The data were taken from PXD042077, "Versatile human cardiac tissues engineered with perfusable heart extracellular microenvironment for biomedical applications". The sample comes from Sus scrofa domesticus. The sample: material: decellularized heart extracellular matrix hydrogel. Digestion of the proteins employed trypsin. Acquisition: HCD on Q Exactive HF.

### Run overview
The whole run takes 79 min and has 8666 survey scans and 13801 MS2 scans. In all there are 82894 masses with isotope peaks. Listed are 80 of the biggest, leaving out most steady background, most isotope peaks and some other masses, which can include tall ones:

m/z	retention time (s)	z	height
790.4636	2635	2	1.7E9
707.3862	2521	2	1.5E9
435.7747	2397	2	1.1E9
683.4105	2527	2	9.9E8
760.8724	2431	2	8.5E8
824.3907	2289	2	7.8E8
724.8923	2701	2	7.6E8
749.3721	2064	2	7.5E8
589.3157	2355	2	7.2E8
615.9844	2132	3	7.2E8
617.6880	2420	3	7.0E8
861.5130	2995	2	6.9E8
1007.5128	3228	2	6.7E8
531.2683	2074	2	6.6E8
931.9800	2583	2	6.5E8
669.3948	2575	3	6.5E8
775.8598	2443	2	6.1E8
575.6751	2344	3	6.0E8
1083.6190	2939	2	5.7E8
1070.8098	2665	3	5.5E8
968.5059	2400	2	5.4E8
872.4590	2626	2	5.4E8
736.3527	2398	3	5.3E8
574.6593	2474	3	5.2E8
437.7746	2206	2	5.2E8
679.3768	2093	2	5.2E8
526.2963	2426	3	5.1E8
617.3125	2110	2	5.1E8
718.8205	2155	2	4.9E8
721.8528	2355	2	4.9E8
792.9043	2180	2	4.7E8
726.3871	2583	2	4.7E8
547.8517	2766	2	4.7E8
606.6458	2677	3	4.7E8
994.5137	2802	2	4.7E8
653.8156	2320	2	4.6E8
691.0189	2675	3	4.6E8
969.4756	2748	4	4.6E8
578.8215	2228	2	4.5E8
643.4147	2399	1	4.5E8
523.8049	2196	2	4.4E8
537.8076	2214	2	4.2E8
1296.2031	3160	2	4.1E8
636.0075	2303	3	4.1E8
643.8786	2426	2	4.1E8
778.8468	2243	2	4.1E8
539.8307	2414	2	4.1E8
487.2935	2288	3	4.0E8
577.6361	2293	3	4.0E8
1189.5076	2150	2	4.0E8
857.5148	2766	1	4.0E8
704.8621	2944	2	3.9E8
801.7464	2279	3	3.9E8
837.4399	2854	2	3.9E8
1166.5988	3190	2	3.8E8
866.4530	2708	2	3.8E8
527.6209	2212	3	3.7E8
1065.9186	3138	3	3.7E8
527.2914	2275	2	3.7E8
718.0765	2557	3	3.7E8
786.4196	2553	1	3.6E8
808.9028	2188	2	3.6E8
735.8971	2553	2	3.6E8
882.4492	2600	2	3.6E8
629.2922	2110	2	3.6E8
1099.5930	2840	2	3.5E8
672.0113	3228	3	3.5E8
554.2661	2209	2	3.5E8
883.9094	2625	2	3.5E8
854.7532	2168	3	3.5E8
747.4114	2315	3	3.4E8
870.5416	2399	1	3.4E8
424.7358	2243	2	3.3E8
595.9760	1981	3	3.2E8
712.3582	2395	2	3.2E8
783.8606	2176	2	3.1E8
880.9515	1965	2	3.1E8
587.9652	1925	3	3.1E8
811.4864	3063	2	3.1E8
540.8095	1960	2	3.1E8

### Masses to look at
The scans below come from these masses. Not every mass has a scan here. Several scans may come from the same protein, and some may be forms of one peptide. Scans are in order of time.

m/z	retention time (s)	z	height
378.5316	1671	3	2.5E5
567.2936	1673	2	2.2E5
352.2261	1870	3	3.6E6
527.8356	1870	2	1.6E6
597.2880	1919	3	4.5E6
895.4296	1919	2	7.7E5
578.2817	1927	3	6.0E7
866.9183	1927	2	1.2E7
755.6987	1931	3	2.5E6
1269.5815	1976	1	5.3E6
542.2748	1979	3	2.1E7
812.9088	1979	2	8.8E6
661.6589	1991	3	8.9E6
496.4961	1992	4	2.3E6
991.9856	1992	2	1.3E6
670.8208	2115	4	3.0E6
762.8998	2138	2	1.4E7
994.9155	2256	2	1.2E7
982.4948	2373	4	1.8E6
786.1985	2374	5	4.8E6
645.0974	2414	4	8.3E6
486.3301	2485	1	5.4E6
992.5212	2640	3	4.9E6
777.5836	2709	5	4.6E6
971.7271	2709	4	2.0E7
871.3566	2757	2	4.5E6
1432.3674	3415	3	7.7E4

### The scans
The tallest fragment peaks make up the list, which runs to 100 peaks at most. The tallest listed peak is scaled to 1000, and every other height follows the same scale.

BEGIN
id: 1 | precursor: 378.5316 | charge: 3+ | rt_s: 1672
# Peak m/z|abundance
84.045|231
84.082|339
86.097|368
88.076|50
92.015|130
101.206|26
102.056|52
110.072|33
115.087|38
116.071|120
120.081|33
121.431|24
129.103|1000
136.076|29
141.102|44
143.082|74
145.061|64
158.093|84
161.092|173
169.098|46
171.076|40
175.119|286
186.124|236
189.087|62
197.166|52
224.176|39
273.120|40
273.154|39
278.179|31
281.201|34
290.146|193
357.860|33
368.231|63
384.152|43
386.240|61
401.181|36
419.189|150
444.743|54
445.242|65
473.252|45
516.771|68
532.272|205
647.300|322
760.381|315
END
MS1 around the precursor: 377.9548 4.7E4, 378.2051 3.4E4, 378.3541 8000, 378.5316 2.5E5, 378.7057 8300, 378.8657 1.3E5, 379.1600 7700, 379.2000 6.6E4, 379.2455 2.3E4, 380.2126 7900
ID: TSGKLDIEDR
Estimated confidence: 0.99
From: Titin (A0A8D0P1X1)
Explained peaks:
- immonium E-18, 84.045
- immonium K-17, 84.082
- immonium L/I, 86.097
- immonium E, 102.056
- SG internal, 145.061
- y1-17, 158.093
- a2, 161.092
- b2-18, 171.076
- y1, 175.119
- GK internal, 186.124
- b2, 189.087
- y2-17, 273.120
- SGK internal, 273.154
- y2, 290.146
- SGKL internal, 386.240
- y3-18, 401.181
- y3, 419.189
- y7^2, 444.743
- y8^2, 473.252
- y9^2, 516.771
- y4, 532.272
- y5, 647.300
- y6, 760.381

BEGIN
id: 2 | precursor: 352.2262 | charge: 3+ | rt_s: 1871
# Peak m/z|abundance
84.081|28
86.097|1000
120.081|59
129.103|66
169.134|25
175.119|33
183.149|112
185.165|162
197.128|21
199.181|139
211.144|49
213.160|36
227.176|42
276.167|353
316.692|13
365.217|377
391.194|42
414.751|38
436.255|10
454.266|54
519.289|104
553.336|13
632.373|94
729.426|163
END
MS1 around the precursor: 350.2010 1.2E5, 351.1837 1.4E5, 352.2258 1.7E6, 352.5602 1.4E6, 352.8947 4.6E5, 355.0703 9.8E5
ID: IIVPLKDTR
Estimated confidence: 0.99
From: Titin (A0A8D0P1X1)
Explained peaks:
- immonium K-17, 84.081
- immonium L/I, 86.097
- VP-28 internal, 169.134
- y1, 175.119
- PL-28 internal, 183.149
- IV-28 internal, 185.165
- VP internal, 197.128
- a2, 199.181
- PL internal, 211.144
- IV internal, 213.160
- b2, 227.176
- y2, 276.167
- y5^2, 316.692
- y6^2, 365.217
- y3, 391.194
- y7^2, 414.751
- PLKD internal, 454.266
- y4, 519.289
- y5, 632.373
- y6, 729.426

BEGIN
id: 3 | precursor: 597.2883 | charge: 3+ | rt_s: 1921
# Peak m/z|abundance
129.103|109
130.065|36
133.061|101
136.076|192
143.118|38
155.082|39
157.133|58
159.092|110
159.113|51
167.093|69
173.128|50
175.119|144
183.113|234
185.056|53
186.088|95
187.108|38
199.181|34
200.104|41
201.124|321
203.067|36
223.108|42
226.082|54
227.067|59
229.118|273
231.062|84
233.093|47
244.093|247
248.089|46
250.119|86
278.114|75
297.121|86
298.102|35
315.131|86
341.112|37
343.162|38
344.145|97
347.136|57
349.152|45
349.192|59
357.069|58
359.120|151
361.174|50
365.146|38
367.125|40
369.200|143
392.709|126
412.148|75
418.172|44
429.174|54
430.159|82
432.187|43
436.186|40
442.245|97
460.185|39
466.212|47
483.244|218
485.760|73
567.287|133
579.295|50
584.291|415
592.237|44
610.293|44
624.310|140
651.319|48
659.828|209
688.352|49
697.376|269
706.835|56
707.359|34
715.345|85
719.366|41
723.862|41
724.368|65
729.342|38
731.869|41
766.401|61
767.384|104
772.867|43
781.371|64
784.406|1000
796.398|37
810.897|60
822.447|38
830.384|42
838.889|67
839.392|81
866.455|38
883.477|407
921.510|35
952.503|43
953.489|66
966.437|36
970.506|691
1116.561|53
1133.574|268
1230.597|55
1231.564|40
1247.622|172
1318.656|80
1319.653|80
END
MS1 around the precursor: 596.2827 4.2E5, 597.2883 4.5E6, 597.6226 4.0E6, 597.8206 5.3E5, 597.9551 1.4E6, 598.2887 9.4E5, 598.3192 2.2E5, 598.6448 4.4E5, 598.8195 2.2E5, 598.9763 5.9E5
ID: LDDQANYSVSLTNH(cam)R
Estimated confidence: 0.90
From: Titin (A0A8D0P1X1)
Explained peaks:
- immonium Y, 136.076
- SV-28 internal, 159.113
- y1, 175.119
- AN internal, 186.088
- SV internal, 187.108
- QA internal, 200.104
- a2, 201.124
- DD-28 internal, 203.067
- b2, 229.118
- DD internal, 231.062
- DQ internal, 244.093
- NY-28 internal, 250.119
- NY internal, 278.114
- DQA internal, 315.131
- b3, 344.145
- NYS-18 internal, 347.136
- ANY internal, 349.152
- y5^2, 349.192
- DDQ internal, 359.120
- NYS internal, 365.146
- y2, 369.200
- y6^2, 392.709
- DQAN internal, 429.174
- DDQA internal, 430.159
- ANYS internal, 436.186
- y7^2, 442.245
- y3-17, 466.212
- y3, 483.244
- y8^2, 485.760
- y9^2, 567.287
- y4, 584.291
- y10^2, 624.310
- y11-17^2, 651.319
- y11^2, 659.828
- y5, 697.376
- y12-17^2, 715.345
- y12^2, 723.862
- y12^2 iso1, 724.368
- y6-18, 766.401
- y6-17, 767.384
- y13-17^2, 772.867
- y13^2, 781.371
- y6, 784.406
- y14-17^2, 830.384
- y14^2, 838.889
- y14^2 iso1, 839.392
- y7-17, 866.455
- y7, 883.477
- y8-18, 952.503
- y8-17, 953.489
- y8, 970.506
- y9-17, 1116.561
- y9, 1133.574
- y10-17, 1230.597
- y10, 1247.622
- y11, 1318.656
- y11 iso1, 1319.653

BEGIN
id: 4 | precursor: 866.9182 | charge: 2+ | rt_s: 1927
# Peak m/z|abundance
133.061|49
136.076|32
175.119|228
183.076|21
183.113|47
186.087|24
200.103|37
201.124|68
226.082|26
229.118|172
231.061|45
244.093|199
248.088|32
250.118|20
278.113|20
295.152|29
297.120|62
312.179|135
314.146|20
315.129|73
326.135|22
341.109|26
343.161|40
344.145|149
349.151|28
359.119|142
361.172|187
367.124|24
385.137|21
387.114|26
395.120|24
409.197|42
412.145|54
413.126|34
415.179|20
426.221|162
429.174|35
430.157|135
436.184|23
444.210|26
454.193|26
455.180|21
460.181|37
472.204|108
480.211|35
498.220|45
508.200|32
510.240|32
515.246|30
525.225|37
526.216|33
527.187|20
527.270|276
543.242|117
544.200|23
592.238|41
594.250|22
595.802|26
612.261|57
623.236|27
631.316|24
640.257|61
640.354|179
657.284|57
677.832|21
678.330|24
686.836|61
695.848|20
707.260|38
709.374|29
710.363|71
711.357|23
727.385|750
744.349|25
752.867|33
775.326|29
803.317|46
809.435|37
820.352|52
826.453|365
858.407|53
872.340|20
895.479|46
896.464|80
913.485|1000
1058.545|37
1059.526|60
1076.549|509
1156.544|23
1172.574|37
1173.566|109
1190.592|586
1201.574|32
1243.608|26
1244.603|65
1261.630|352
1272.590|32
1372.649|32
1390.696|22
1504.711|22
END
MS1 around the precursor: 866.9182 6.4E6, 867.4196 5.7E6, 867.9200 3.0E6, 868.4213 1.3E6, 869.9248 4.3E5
Against scan 3, this peptide measures about 57.02 Da lighter. Shared peaks include that scan's b2, b3 and y1. Moved by the same mass: that scan's y2 to 312.179, y3 to 426.221, y4 to 527.270, y5 to 640.354, y6 to 727.385.
ID: LDDQANYSVSLTNHR
Estimated confidence: 0.99
From: Titin (A0A8D0P1X1)
Explained peaks:
- immonium Y, 136.076
- y1, 175.119
- AN internal, 186.087
- QA internal, 200.103
- a2, 201.124
- b2, 229.118
- DD internal, 231.061
- DQ internal, 244.093
- NY-28 internal, 250.118
- NY internal, 278.113
- y2-17, 295.152
- y2, 312.179
- QAN internal, 314.146
- DQA internal, 315.129
- b3-18, 326.135
- b3, 344.145
- ANY internal, 349.151
- DDQ internal, 359.119
- y3-17, 409.197
- y3, 426.221
- DQAN internal, 429.174
- DDQA internal, 430.157
- ANYS internal, 436.184
- a4, 444.210
- b4-18, 454.193
- b4-17, 455.180
- b4, 472.204
- y4-17, 510.240
- a5, 515.246
- b5-18, 525.225
- b5-17, 526.216
- y4, 527.270
- b5, 543.242
- y10^2, 595.802
- y11^2, 631.316
- b6-17, 640.257
- y5, 640.354
- b6, 657.284
- y12-17^2, 686.836
- y6-18, 709.374
- y6-17, 710.363
- y6, 727.385
- y13-17^2, 744.349
- y13^2, 752.867
- b7-17, 803.317
- b7, 820.352
- y7, 826.453
- parent-17^2, 858.407
- y8-18, 895.479
- y8-17, 896.464
- y8, 913.485
- y9-18, 1058.545
- y9-17, 1059.526
- y9, 1076.549
- y10-18, 1172.574
- y10-17, 1173.566
- y10, 1190.592
- y11-18, 1243.608
- y11-17, 1244.603
- y11, 1261.630
- y13, 1504.711

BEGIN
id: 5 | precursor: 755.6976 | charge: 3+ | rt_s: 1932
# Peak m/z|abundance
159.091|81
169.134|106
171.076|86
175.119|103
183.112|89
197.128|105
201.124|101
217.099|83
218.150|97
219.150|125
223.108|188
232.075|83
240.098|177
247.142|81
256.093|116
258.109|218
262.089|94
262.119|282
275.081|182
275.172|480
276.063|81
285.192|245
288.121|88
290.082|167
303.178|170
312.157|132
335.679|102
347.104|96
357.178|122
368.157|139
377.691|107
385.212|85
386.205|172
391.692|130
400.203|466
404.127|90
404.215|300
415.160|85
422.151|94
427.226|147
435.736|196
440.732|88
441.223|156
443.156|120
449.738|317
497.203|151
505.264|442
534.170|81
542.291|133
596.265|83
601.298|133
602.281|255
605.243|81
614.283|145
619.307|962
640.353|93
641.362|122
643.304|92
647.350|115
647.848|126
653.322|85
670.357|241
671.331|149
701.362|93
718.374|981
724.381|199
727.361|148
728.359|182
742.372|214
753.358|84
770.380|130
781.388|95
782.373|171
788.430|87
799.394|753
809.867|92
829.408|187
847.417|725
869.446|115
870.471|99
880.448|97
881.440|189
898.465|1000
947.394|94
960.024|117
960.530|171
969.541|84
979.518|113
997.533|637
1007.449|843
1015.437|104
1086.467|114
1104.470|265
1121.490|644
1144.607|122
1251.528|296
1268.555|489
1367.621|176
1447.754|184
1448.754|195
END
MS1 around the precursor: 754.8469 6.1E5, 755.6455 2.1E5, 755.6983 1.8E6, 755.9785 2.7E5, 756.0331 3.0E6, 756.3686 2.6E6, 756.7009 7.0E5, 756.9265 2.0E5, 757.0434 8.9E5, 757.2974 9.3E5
ID: (cam)-VKEQQEVVFNC(cam)EVNTEGAK
Estimated confidence: 0.65
Close rivals: VK(cam)EQQEVVFNC(cam)EVNTEGAK (0.10)
From: Titin (A0A8D0P1X1), if the peptide is right
Explained peaks under the best match:
- y2-17, 201.124
- y2, 218.150
- VF-28 internal, 219.150
- EQ-18 internal, 240.098
- VF internal, 247.142
- EQ internal, 258.109
- FN internal, 262.119
- NC(cam) internal, 275.081
- y3, 275.172
- b2, 285.192
- TEG internal, 288.121
- C(cam)E internal, 290.082
- b5^2, 335.679
- QEV internal, 357.178
- y4-18, 386.205
- b6-17^2, 391.692
- b6^2, 400.203
- NC(cam)E internal, 404.127
- y4, 404.215
- FNC(cam) internal, 422.151
- b7-18^2, 440.732
- b7-17^2, 441.223
- b7^2, 449.738
- y5, 505.264
- b4, 542.291
- y6-18, 601.298
- y6-17, 602.281
- y6, 619.307
- b5-17, 653.322
- b5, 670.357
- y7, 718.374
- b6-18, 781.388
- b6-17, 782.373
- b6, 799.394
- y8-18, 829.408
- y8, 847.417
- a7, 870.471
- b7-18, 880.448
- b7-17, 881.440
- b7, 898.465
- a8, 969.541
- b8-18, 979.518
- b8, 997.533
- y9, 1007.449
- y10-17, 1104.470
- y10, 1121.490
- b9, 1144.607
- y11-17, 1251.528
- y11, 1268.555
- y12, 1367.621

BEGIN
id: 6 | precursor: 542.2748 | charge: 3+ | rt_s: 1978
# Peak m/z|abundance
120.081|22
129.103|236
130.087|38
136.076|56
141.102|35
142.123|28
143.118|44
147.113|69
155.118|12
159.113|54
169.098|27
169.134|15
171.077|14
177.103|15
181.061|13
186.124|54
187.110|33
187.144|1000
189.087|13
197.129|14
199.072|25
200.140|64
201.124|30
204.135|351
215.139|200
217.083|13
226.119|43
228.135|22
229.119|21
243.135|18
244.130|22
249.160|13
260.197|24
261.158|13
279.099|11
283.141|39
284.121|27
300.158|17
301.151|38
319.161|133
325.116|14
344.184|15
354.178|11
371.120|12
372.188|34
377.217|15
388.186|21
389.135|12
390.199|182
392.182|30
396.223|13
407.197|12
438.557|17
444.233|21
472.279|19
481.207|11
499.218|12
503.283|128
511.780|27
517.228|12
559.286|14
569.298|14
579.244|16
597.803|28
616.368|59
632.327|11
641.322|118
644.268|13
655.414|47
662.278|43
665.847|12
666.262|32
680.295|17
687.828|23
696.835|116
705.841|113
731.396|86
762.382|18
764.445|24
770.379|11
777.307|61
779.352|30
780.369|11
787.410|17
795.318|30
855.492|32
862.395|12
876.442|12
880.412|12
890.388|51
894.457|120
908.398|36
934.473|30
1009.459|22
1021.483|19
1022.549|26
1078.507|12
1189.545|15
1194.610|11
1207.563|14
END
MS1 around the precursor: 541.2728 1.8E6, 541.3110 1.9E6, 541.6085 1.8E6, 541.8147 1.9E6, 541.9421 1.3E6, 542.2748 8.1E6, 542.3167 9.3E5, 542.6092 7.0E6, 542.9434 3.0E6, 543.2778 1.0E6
ID: TLESGDKYDIIADGK
Estimated confidence: 0.99
From: Titin (A0A8D0P1X1)
Explained peaks:
- y1-18, 129.103
- y1-17, 130.087
- immonium Y, 136.076
- y1, 147.113
- y2-18, 186.124
- y2-17, 187.110
- a2, 187.144
- ES-28 internal, 189.087
- b2-18, 197.129
- ES-18 internal, 199.072
- DI-28 internal, 201.124
- y2, 204.135
- b2, 215.139
- ES internal, 217.083
- DI internal, 229.119
- LE internal, 243.135
- DK internal, 244.130
- YD internal, 279.099
- IAD internal, 300.158
- y3-18, 301.151
- y3, 319.161
- b3, 344.184
- y4-18, 372.188
- SGDK internal, 388.186
- y4, 390.199
- YDI internal, 392.182
- y5, 503.283
- y9^2, 511.780
- y10^2, 569.298
- y11^2, 597.803
- y6, 616.368
- y12^2, 641.322
- y13-18^2, 696.835
- y13^2, 705.841
- y7, 731.396
- y14^2, 762.382
- y8-18, 876.442
- y8, 894.457
- b9, 1009.459
- y9, 1022.549
- y11, 1194.610

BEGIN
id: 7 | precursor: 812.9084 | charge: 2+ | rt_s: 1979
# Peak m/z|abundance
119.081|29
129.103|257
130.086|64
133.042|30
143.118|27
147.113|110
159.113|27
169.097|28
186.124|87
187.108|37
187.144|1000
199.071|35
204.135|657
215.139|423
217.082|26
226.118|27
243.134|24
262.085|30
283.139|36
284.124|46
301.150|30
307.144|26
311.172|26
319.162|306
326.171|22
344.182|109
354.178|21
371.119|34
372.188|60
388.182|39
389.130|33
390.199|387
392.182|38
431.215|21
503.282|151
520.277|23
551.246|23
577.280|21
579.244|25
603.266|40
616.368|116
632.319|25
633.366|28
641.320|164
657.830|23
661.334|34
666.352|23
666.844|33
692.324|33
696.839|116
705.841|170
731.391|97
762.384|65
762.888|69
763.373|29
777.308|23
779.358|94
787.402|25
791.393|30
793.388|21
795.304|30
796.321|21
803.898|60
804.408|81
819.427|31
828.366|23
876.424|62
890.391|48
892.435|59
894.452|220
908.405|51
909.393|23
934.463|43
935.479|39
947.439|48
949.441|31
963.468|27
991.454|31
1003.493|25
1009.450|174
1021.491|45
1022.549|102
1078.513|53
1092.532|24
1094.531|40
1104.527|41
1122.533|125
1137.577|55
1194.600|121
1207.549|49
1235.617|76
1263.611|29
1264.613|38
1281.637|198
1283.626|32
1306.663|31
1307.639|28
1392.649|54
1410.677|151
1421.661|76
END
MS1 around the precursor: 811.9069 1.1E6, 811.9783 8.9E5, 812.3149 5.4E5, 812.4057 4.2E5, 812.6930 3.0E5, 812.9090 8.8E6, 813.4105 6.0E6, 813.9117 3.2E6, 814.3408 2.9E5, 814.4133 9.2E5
The same neutral mass as scan 6, at another charge and at about the same time. Shared peaks include that scan's y6, y7, y8, y9, y11, y12^2, y13^2 and y14^2.
ID: TLESGDKYDIIADGK
Estimated confidence: 0.99
From: Titin (A0A8D0P1X1)
Explained peaks:
- y1-18, 129.103
- y1-17, 130.086
- y1, 147.113
- y2-18, 186.124
- y2-17, 187.108
- a2, 187.144
- ES-18 internal, 199.071
- y2, 204.135
- b2, 215.139
- ES internal, 217.082
- LE internal, 243.134
- y3-18, 301.150
- y3, 319.162
- b3-18, 326.171
- b3, 344.182
- y4-18, 372.188
- SGDK internal, 388.182
- ESGD internal, 389.130
- y4, 390.199
- YDI internal, 392.182
- b4, 431.215
- y5, 503.282
- KYDI internal, 520.277
- b6, 603.266
- y6, 616.368
- y12-18^2, 632.319
- y12^2, 641.320
- y13-18^2, 696.839
- y13^2, 705.841
- y7, 731.391
- y14^2, 762.384
- y14^2 iso1, 762.888
- parent-18^2, 803.898
- y8, 894.452
- b9, 1009.450
- y9, 1022.549
- a10, 1094.531
- b10-18, 1104.527
- b10, 1122.533
- y10, 1137.577
- y11, 1194.600
- b11, 1235.617
- y12-17, 1264.613
- y12, 1281.637
- b12, 1306.663
- y13, 1410.677

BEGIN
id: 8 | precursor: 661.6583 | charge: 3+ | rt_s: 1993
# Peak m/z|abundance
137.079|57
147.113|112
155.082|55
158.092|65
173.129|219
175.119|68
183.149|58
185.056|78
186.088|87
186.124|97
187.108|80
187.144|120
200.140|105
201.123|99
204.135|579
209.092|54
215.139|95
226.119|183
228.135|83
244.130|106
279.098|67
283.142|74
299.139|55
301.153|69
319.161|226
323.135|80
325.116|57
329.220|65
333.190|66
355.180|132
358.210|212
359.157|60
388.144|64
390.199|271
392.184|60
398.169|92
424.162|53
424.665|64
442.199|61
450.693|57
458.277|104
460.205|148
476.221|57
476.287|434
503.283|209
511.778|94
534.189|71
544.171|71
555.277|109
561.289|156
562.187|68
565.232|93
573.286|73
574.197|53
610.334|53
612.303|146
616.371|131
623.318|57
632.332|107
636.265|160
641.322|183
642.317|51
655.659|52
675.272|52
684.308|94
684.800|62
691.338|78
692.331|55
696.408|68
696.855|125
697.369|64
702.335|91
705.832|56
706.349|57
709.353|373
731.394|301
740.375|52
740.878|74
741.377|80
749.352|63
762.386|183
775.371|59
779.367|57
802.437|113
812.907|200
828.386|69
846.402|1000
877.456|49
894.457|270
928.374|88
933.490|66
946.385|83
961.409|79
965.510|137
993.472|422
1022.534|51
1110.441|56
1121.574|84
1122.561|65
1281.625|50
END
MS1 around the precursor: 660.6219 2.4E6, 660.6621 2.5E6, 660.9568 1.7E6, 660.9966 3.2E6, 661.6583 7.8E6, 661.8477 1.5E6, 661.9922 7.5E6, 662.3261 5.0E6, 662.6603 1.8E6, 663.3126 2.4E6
Relative to scan 6, the neutral mass is about 358.15 Da heavier. Recurring here: that scan's y5, y6, y7, y8, y9^2, y12^2, y13^2 and y14^2. Shifted by that mass: scan 6's b2 to 573.286 (b5 here), b3 to 702.335 (b6 here).
ID: DDKTLESGDKYDIIADGK
Estimated confidence: 0.99
From: Titin (A0A8D0P1X1)
Explained peaks:
- y1, 147.113
- y2-18, 186.124
- y2-17, 187.108
- y2, 204.135
- y3-18, 301.153
- y3, 319.161
- b3, 359.157
- y4, 390.199
- YDI internal, 392.184
- b4-18, 442.199
- b4, 460.205
- y5, 503.283
- y9^2, 511.778
- b5-18, 555.277
- b5, 573.286
- y6, 616.371
- y17^3, 623.318
- y12^2, 641.322
- parent-18^3, 655.659
- b12^2, 684.308
- b6, 702.335
- y13^2, 705.832
- y7, 731.394
- y14^2, 762.386
- y15^2, 812.907
- b8-18, 828.386
- y8, 894.457
- b9, 961.409
- y12, 1281.625
Further peaks fit a co-eluting peptide: SLKFPLAC(cam)EEK (2+), giving b2 201.123, b3 329.220, b4 476.287, y4 565.232, y5 636.265, y6 749.352, y7 846.402, y8 993.472, y9 1121.574

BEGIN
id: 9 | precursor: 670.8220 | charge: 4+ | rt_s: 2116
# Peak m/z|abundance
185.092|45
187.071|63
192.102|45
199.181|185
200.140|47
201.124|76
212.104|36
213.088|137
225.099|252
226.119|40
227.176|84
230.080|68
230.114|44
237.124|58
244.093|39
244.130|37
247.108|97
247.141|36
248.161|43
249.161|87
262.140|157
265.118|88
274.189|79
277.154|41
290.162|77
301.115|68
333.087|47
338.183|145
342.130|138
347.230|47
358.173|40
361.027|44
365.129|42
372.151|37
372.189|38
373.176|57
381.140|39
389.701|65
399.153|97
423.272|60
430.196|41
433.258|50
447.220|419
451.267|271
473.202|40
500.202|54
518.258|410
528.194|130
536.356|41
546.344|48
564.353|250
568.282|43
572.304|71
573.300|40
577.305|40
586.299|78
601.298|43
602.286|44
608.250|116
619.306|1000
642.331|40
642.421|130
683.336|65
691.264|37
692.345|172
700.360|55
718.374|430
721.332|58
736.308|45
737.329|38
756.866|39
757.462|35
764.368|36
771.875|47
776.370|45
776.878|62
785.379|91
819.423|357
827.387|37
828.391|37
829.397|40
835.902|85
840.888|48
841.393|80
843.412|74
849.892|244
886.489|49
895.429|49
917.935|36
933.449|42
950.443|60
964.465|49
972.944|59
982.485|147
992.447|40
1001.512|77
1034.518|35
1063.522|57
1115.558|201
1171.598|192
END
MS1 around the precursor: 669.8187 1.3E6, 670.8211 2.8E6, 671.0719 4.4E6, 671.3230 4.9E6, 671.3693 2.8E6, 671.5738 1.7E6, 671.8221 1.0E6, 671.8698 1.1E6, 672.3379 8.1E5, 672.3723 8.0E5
ID: HSLIIKDC(cam)GFPDEGEYTVTAGQDK
Estimated confidence: 0.99
From: Titin (A0A8D0P1X1)
Explained peaks:
- PD-28 internal, 185.092
- EG internal, 187.071
- SL internal, 201.124
- TAG-18 internal, 212.104
- PD internal, 213.088
- b2, 225.099
- TAG internal, 230.114
- YT-28 internal, 237.124
- QD internal, 244.093
- y2-18, 244.130
- YT-18 internal, 247.108
- y2, 262.140
- YT internal, 265.118
- GQD internal, 301.115
- DC(cam)G internal, 333.087
- b3, 338.183
- PDE internal, 342.130
- TAGQ internal, 358.173
- C(cam)GF internal, 365.129
- AGQD internal, 372.151
- y3-18, 372.189
- y3-17, 373.176
- PDEG internal, 399.153
- a4, 423.272
- y4-17, 430.196
- b4-18, 433.258
- y4, 447.220
- b4, 451.267
- y5, 518.258
- PDEGE internal, 528.194
- a5, 536.356
- b5-18, 546.344
- b5, 564.353
- b10^2, 586.299
- y6-18, 601.298
- y6-17, 602.286
- y6, 619.306
- b12-18^2, 683.336
- b12^2, 692.345
- y7-18, 700.360
- y7, 718.374
- b13^2, 756.866
- b21^3, 764.368
- b14-18^2, 776.370
- b14-18^2 iso1, 776.878
- b14^2, 785.379
- y8, 819.423
- b15-18^2, 840.888
- b15-18^2 iso1, 841.393
- b15^2, 849.892
- y9-18, 964.465
- b17-18^2, 972.944
- y9, 982.485
- b10, 1171.598
Further peaks fit a co-eluting peptide: LLNDEDPVVVTK (2+), giving b2 227.176, y2 248.161, y3 347.230, y6 642.421, y8 886.489, y9 1001.512, y10 1115.558

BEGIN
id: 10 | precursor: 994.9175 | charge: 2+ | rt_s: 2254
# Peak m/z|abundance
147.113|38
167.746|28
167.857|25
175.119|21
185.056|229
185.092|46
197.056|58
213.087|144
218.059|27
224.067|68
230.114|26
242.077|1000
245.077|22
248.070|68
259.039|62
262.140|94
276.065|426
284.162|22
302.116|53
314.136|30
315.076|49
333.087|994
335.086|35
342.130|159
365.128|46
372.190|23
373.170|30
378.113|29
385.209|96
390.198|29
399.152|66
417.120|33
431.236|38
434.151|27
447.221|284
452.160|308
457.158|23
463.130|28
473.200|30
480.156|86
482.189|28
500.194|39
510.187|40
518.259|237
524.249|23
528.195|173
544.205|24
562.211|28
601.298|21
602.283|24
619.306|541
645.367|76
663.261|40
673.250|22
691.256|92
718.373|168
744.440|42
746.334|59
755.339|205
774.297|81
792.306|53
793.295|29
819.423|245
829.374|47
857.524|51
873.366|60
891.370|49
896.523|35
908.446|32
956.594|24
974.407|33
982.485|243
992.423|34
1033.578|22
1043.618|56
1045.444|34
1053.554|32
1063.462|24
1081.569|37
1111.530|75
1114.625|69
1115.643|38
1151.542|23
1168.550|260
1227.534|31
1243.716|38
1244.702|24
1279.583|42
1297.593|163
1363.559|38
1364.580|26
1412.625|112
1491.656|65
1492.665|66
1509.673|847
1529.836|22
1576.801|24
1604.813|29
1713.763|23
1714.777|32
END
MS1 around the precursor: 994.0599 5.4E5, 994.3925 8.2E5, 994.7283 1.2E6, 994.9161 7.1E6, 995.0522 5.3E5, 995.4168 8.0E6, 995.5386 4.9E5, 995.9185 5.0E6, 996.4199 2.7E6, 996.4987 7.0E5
Relative to scan 9, the neutral mass is about 691.44 Da lighter. Shared peaks include that scan's y2, y4, y5, y6, y7, y8 and y9. Shifted by that mass: scan 9's b10 to 480.156 (b4 here).
ID: DC(cam)GFPDEGEYTVTAGQDK
Estimated confidence: 0.99
From: Titin (A0A8D0P1X1)
Explained peaks:
- y1, 147.113
- PD-28 internal, 185.092
- PD internal, 213.087
- C(cam)G internal, 218.059
- TAG internal, 230.114
- DE internal, 245.077
- a2, 248.070
- y2, 262.140
- b2, 276.065
- b3-18, 315.076
- b3, 333.087
- PDE internal, 342.130
- C(cam)GF internal, 365.128
- y3-18, 372.190
- y3-17, 373.170
- y3, 390.198
- PDEG internal, 399.152
- y4, 447.221
- a4, 452.160
- b4, 480.156
- y5, 518.259
- PDEGE internal, 528.195
- y6-18, 601.298
- y6-17, 602.283
- y6, 619.306
- PDEGEY internal, 691.256
- y7, 718.373
- y14-18^2, 746.334
- y14^2, 755.339
- y8, 819.423
- y9, 982.485
- y10, 1111.530
- y11, 1168.550
- y12-18, 1279.583
- y12, 1297.593
- y13, 1412.625
- y14-18, 1491.656
- y14-18 iso1, 1492.665
- y14, 1509.673
- y16, 1713.763
- y16 iso1, 1714.777
Further peaks fit a co-eluting peptide: VVSSSGTQEASVLVTIQQR (2+), giving y1 175.119, y3 431.236, y5 645.367, y6 744.440, y7 857.524, y8 956.594, y9 1043.618, y14 1529.836

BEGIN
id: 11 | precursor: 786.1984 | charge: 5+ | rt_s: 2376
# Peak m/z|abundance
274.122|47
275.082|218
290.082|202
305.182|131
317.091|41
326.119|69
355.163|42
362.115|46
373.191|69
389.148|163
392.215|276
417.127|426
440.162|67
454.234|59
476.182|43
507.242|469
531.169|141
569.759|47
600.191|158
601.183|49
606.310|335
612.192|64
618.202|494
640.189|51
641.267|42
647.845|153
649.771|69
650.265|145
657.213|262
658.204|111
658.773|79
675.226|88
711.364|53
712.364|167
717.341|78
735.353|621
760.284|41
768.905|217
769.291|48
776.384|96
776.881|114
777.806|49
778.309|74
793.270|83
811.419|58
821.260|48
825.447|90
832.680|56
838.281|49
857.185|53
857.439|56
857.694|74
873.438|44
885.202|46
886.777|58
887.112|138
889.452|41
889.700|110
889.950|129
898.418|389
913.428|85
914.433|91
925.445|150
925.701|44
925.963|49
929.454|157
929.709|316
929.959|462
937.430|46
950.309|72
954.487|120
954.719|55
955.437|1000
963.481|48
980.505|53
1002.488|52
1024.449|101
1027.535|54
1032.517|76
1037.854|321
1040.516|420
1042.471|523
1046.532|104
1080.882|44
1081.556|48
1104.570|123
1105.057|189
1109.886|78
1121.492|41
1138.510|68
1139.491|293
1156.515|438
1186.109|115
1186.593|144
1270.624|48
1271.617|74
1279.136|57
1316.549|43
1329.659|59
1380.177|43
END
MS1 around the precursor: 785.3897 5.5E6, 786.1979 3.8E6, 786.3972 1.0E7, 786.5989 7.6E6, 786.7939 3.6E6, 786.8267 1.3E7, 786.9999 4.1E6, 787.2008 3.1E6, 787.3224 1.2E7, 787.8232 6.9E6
ID: LVC(cam)EVSKPGAEVTWYKGDEEIIETGRYEILTEGR
Estimated confidence: 0.90
From: Titin (A0A8D0P1X1)
Explained peaks:
- b3, 373.191
- y11^2, 647.845
- y12^2, 712.364
- y13^2, 768.905
- y14^2, 825.447
- y22^3, 886.777
- y22^3 iso1, 887.112
- y16^2, 954.487
- y8-17, 963.481
- y8, 980.505
- y27^3, 1037.854
- y18^2, 1040.516
- y19^2, 1104.570
- y20^2, 1186.109
- y21-17^2, 1270.624
- y21^2, 1279.136
- y22^2, 1329.659

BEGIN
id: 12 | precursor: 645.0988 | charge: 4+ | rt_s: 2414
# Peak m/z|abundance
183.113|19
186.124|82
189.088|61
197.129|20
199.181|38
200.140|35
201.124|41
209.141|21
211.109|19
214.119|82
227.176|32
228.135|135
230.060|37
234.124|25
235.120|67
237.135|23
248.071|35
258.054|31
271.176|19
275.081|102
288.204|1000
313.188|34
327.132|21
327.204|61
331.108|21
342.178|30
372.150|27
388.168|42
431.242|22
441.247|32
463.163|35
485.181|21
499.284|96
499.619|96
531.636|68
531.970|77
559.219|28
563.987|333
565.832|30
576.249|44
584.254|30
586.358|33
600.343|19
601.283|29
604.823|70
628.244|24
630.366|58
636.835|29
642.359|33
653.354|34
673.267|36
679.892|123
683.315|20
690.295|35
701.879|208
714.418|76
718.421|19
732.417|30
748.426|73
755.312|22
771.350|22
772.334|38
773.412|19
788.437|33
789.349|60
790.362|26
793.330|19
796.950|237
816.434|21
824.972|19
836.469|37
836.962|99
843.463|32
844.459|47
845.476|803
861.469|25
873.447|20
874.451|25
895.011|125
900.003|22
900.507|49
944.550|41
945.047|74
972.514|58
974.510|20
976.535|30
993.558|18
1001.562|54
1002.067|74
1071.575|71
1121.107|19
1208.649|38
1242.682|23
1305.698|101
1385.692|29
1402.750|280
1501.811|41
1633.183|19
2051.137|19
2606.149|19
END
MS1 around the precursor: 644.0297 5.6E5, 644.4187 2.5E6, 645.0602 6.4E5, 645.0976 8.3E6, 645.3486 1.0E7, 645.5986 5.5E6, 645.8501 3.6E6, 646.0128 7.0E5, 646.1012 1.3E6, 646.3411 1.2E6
ID: TSC(cam)NLNVVPPHVEFLRPLTDLR
Estimated confidence: 0.99
From: Titin (A0A8D0P1X1)
Explained peaks:
- NV-28 internal, 186.124
- b2, 189.088
- VP internal, 197.129
- NL-28 internal, 200.140
- HV-28 internal, 209.141
- NV internal, 214.119
- NL internal, 228.135
- SC(cam)-18 internal, 230.060
- PH internal, 235.120
- HV internal, 237.135
- SC(cam) internal, 248.071
- y2-17, 271.176
- C(cam)N internal, 275.081
- y2, 288.204
- NVV internal, 313.188
- LNV internal, 327.204
- b3-18, 331.108
- NLN internal, 342.178
- C(cam)NL internal, 388.168
- VPPH internal, 431.242
- NLNV internal, 441.247
- b4, 463.163
- y12^3, 499.284
- y12^3 iso1, 499.619
- y13^3, 531.636
- y13^3 iso1, 531.970
- b5-17, 559.219
- y14^3, 563.987
- y9^2, 565.832
- b5, 576.249
- y5-17, 600.343
- b11-18^2, 601.283
- y10^2, 630.366
- b6-17, 673.267
- y11^2, 679.892
- b6, 690.295
- y6, 714.418
- y12^2, 748.426
- b7-18, 771.350
- b7-17, 772.334
- y13-17^2, 788.437
- b7, 789.349
- y13^2, 796.950
- y14-18^2, 836.469
- y14-17^2, 836.962
- y14^2, 845.476
- y15^2, 895.011
- y16^2, 944.550
- y16^2 iso1, 945.047
- y17^2, 1001.562
- y17^2 iso1, 1002.067
- y10-17, 1242.682

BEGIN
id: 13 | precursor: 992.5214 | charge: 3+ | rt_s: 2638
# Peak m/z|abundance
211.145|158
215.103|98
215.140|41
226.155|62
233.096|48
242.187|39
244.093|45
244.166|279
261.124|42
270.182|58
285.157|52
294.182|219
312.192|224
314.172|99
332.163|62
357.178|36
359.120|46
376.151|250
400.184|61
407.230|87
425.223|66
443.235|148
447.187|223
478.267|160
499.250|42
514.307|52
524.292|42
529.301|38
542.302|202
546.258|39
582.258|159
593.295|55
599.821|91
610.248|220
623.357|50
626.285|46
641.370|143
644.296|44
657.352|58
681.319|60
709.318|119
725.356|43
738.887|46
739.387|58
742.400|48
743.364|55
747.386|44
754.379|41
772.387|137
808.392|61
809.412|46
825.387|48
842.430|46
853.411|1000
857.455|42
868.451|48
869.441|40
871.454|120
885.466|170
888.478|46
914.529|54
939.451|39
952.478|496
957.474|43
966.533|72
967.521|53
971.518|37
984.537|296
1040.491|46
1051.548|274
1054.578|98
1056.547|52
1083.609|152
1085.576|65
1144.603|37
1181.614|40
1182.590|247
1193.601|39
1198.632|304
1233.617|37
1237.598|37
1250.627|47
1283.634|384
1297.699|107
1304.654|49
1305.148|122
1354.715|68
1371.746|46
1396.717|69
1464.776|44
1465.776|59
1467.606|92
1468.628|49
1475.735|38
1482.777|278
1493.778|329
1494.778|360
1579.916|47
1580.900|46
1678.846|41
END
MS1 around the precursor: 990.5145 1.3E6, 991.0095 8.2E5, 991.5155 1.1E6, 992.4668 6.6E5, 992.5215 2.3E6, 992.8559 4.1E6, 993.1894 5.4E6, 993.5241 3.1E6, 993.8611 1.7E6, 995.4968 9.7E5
ID: IKTADQDLVVDVGQPLTMVVPYDAYPK
Estimated confidence: 0.99
From: Titin (A0A8D0P1X1)
Explained peaks:
- PL internal, 211.145
- VD internal, 215.103
- LT internal, 215.140
- y2-18, 226.155
- TM internal, 233.096
- b2, 242.187
- DQ internal, 244.093
- y2, 244.166
- PY internal, 261.124
- VGQ internal, 285.157
- PLT-18 internal, 294.182
- PLT internal, 312.192
- VVD internal, 314.172
- TMV internal, 332.163
- QDL internal, 357.178
- DQD internal, 359.120
- PYD internal, 376.151
- DVGQ internal, 400.184
- y3, 407.230
- b8^2, 443.235
- PYDA internal, 447.187
- y4, 478.267
- b5, 529.301
- b10^2, 542.302
- y5, 593.295
- b11^2, 599.821
- PYDAY internal, 610.248
- PLTMVV internal, 641.370
- b6, 657.352
- y13-17^2, 738.887
- y13-17^2 iso1, 739.387
- y13^2, 747.386
- b7-18, 754.379
- b7, 772.387
- y7, 853.411
- b8-17, 868.451
- b8, 885.466
- b17-18^2, 888.478
- y8, 952.478
- b9-18, 966.533
- b9-17, 967.521
- b9, 984.537
- y9, 1051.548
- b10, 1083.609
- b11-17, 1181.614
- y10, 1182.590
- b11, 1198.632
- y11, 1283.634
- b12, 1297.699
- b13, 1354.715
- y12, 1396.717
- b14-18, 1464.776
- b14-17, 1465.776
- b14, 1482.777
- y13, 1493.778
- y13 iso1, 1494.778
- y15, 1678.846

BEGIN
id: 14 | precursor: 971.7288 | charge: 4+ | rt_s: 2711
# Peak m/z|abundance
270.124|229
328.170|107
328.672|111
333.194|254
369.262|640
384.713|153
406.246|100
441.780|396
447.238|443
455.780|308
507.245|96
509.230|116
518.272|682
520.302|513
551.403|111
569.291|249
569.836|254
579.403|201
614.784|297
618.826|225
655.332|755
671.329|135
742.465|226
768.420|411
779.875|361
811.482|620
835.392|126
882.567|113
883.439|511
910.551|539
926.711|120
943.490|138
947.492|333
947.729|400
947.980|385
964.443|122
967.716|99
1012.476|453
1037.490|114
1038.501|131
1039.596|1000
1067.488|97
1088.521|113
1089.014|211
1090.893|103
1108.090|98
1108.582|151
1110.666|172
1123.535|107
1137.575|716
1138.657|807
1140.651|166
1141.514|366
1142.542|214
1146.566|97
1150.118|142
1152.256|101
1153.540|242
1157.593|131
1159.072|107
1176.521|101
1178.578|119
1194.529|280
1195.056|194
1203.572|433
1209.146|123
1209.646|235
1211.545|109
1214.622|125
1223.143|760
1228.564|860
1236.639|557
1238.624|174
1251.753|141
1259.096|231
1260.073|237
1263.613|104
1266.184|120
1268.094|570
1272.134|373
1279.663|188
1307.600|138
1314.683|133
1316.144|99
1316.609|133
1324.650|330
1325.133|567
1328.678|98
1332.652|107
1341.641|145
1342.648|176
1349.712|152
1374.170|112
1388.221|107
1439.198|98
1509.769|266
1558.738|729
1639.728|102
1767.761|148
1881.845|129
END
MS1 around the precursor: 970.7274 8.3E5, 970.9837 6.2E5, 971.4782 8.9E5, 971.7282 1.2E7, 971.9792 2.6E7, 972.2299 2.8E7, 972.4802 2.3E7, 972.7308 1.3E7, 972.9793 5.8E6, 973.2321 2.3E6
ID: LVRPLYS(ph)VEVIETETARFETEISEEDIHANWK
Estimated confidence: 0.99
From: Titin (A0A8D0P1X1)
Explained peaks:
- y5^2, 328.170
- y2, 333.194
- b3, 369.262
- y6^2, 384.713
- b7-98^2, 406.246
- y3, 447.238
- b8-98^2, 455.780
- HANW internal, 509.230
- y4, 518.272
- b9-98^2, 520.302
- a5, 551.403
- b9^2, 569.291
- b10-98^2, 569.836
- b5, 579.403
- y10^2, 614.784
- b10^2, 618.826
- y5, 655.332
- y11^2, 671.329
- b6, 742.465
- y6, 768.420
- b7-98, 811.482
- y7, 883.439
- b8-98, 910.551
- y8, 1012.476
- b9-98, 1039.596
- y18^2, 1088.521
- y18^2 iso1, 1089.014
- b19-98^2, 1108.090
- b19-98^2 iso1, 1108.582
- y9-18, 1123.535
- b9, 1137.575
- b10-98, 1138.657
- y9, 1141.514
- b29^3, 1146.566
- y20-17^2, 1195.056
- y20^2, 1203.572
- y10-17, 1211.545
- b21-98^2, 1223.143
- y10, 1228.564
- b10, 1236.639
- b11-98, 1251.753
- y21-18^2, 1259.096
- b21-17^2, 1263.613
- y21^2, 1268.094
- b21^2, 1272.134
- b22-98^2, 1279.663
- y22^2, 1324.650
- b22^2, 1328.678
- y11, 1341.641
- y11 iso1, 1342.648
- b11, 1349.712
- y23^2, 1374.170
- b26-98^2, 1509.769
- b26^2, 1558.738

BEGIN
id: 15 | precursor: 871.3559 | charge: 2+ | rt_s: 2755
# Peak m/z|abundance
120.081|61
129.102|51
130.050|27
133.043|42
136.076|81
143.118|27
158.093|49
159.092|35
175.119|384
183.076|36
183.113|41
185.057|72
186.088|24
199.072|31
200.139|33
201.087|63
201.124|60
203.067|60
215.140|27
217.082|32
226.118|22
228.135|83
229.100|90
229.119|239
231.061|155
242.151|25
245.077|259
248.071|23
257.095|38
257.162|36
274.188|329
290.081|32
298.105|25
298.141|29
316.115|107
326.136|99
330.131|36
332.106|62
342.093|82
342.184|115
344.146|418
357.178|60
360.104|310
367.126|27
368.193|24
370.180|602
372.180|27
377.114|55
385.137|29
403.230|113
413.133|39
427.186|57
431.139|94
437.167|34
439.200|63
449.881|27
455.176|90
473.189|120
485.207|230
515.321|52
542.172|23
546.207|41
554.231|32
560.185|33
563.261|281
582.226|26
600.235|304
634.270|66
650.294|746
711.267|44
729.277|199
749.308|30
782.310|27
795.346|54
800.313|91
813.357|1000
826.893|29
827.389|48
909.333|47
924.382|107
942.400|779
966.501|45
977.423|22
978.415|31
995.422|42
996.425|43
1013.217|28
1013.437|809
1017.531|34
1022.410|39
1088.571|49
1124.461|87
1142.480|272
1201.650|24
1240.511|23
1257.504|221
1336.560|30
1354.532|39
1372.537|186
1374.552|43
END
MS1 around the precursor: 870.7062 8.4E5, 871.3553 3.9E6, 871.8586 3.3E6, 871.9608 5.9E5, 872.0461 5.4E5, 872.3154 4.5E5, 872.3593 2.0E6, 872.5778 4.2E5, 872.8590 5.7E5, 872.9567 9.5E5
ID: C(pyrocam)LLDDEAEYSC(cam)EVR
Estimated confidence: 0.75
From: Titin (A0A8D0P1X1), if the peptide is right
Explained peaks:
- immonium C(cam), 133.043
- immonium Y, 136.076
- y1-17, 158.093
- y1, 175.119
- EA-18 internal, 183.076
- EA internal, 201.087
- LD-28 internal, 201.124
- DD-28 internal, 203.067
- DE-28 internal, 217.082
- a2, 229.100
- LD internal, 229.119
- DD internal, 231.061
- DE internal, 245.077
- SC(cam) internal, 248.071
- b2, 257.095
- y2-17, 257.162
- y2, 274.188
- C(cam)E internal, 290.081
- DEA-18 internal, 298.105
- DEA internal, 316.115
- EAE internal, 330.131
- DDE-18 internal, 342.093
- a3, 342.184
- LDD internal, 344.146
- DDE internal, 360.104
- b3, 370.180
- SC(cam)E internal, 377.114
- y3, 403.230
- DDEA internal, 431.139
- LDDE internal, 473.189
- b4, 485.207
- y4, 563.261
- b5-18, 582.226
- b5, 600.235
- y5, 650.294
- b6-18, 711.267
- b6, 729.277
- b7-18, 782.310
- y6-18, 795.346
- b7, 800.313
- y6, 813.357
- y7-18, 924.382
- y7, 942.400
- y8-18, 995.422
- y8-18 iso1, 996.425
- y8, 1013.437
- y9-18, 1124.461
- y9, 1142.480
- y10, 1257.504
- y11-18, 1354.532
- y11, 1372.537

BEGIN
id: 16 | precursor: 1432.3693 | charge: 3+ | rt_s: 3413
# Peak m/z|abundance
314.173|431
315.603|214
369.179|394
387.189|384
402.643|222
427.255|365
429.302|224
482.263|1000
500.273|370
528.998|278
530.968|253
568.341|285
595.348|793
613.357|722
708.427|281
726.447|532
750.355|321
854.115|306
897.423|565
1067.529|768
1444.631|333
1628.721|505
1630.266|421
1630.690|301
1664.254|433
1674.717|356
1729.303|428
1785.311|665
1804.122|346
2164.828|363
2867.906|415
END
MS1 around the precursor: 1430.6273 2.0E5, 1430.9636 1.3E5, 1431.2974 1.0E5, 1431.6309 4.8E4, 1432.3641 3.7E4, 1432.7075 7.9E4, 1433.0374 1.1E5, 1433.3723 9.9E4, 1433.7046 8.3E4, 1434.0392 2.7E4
ID: SVAELLIIEAPTEFVEH(cam)LEDQTVTEFDDAVFSC(cam)QLSR
Estimated confidence: 0.30
From: Titin (A0A8D0P1X1), if the peptide is right
Explained peaks:
- AEL internal, 314.173
- b4-18, 369.179
- b4, 387.189
- AELL internal, 427.255
- b5-18, 482.263
- b5, 500.273
- b6-18, 595.348
- b6, 613.357
- b7-18, 708.427
- b7, 726.447
- y6, 750.355
- y7, 897.423
- y9, 1067.529
- y12, 1444.631
- y27^2, 1628.721
- y28^2, 1664.254
- y14, 1674.717
- y30^2, 1785.311

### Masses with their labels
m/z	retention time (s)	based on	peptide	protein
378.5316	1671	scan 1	TSGKLDIEDR	Titin (A0A8D0P1X1)
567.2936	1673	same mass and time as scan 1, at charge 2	TSGKLDIEDR	Titin (A0A8D0P1X1)
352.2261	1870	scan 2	IIVPLKDTR	Titin (A0A8D0P1X1)
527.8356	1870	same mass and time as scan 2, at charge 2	IIVPLKDTR	Titin (A0A8D0P1X1)
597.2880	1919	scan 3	LDDQANYSVSLTNH(cam)R	Titin (A0A8D0P1X1)
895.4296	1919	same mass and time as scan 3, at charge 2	LDDQANYSVSLTNH(cam)R	Titin (A0A8D0P1X1)
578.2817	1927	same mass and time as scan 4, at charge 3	LDDQANYSVSLTNHR	Titin (A0A8D0P1X1)
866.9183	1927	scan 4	LDDQANYSVSLTNHR	Titin (A0A8D0P1X1)
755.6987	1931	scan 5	(cam)-VKEQQEVVFNC(cam)EVNTEGAK (uncertain)	Titin (A0A8D0P1X1), if the peptide is right
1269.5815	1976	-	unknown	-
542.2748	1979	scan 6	TLESGDKYDIIADGK	Titin (A0A8D0P1X1)
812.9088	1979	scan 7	TLESGDKYDIIADGK	Titin (A0A8D0P1X1)
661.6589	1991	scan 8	DDKTLESGDKYDIIADGK	Titin (A0A8D0P1X1)
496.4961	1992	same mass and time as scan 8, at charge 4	DDKTLESGDKYDIIADGK	Titin (A0A8D0P1X1)
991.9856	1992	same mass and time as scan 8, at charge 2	DDKTLESGDKYDIIADGK	Titin (A0A8D0P1X1)
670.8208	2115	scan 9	HSLIIKDC(cam)GFPDEGEYTVTAGQDK	Titin (A0A8D0P1X1)
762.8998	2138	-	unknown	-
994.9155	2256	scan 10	DC(cam)GFPDEGEYTVTAGQDK	Titin (A0A8D0P1X1)
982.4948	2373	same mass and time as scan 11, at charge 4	LVC(cam)EVSKPGAEVTWYKGDEEIIETGRYEILTEGR	Titin (A0A8D0P1X1)
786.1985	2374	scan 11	LVC(cam)EVSKPGAEVTWYKGDEEIIETGRYEILTEGR	Titin (A0A8D0P1X1)
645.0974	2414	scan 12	TSC(cam)NLNVVPPHVEFLRPLTDLR	Titin (A0A8D0P1X1)
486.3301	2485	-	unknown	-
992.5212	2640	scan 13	IKTADQDLVVDVGQPLTMVVPYDAYPK	Titin (A0A8D0P1X1)
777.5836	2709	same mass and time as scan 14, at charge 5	LVRPLYS(ph)VEVIETETARFETEISEEDIHANWK	Titin (A0A8D0P1X1)
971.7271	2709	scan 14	LVRPLYS(ph)VEVIETETARFETEISEEDIHANWK	Titin (A0A8D0P1X1)
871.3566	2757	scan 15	C(pyrocam)LLDDEAEYSC(cam)EVR (uncertain)	Titin (A0A8D0P1X1), if the peptide is right
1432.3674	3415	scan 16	SVAELLIIEAPTEFVEH(cam)LEDQTVTEFDDAVFSC(cam)QLSR (only a guess)	Titin (A0A8D0P1X1), if the peptide is right

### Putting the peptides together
- Scans 1, 2, 3, 4, 6, 7, 8, 9, 10, 11, 12, 13 and 14: 11 peptides of Titin (A0A8D0P1X1). These scans cover residues 5704-5713, 5717-5748, 5971-5992, 6090-6123, 6195-6212, 6250-6258, 6311-6325, 6396-6419 and 6610-6636 of its 27034 residues. Scans 5, 15 and 16 may belong here too.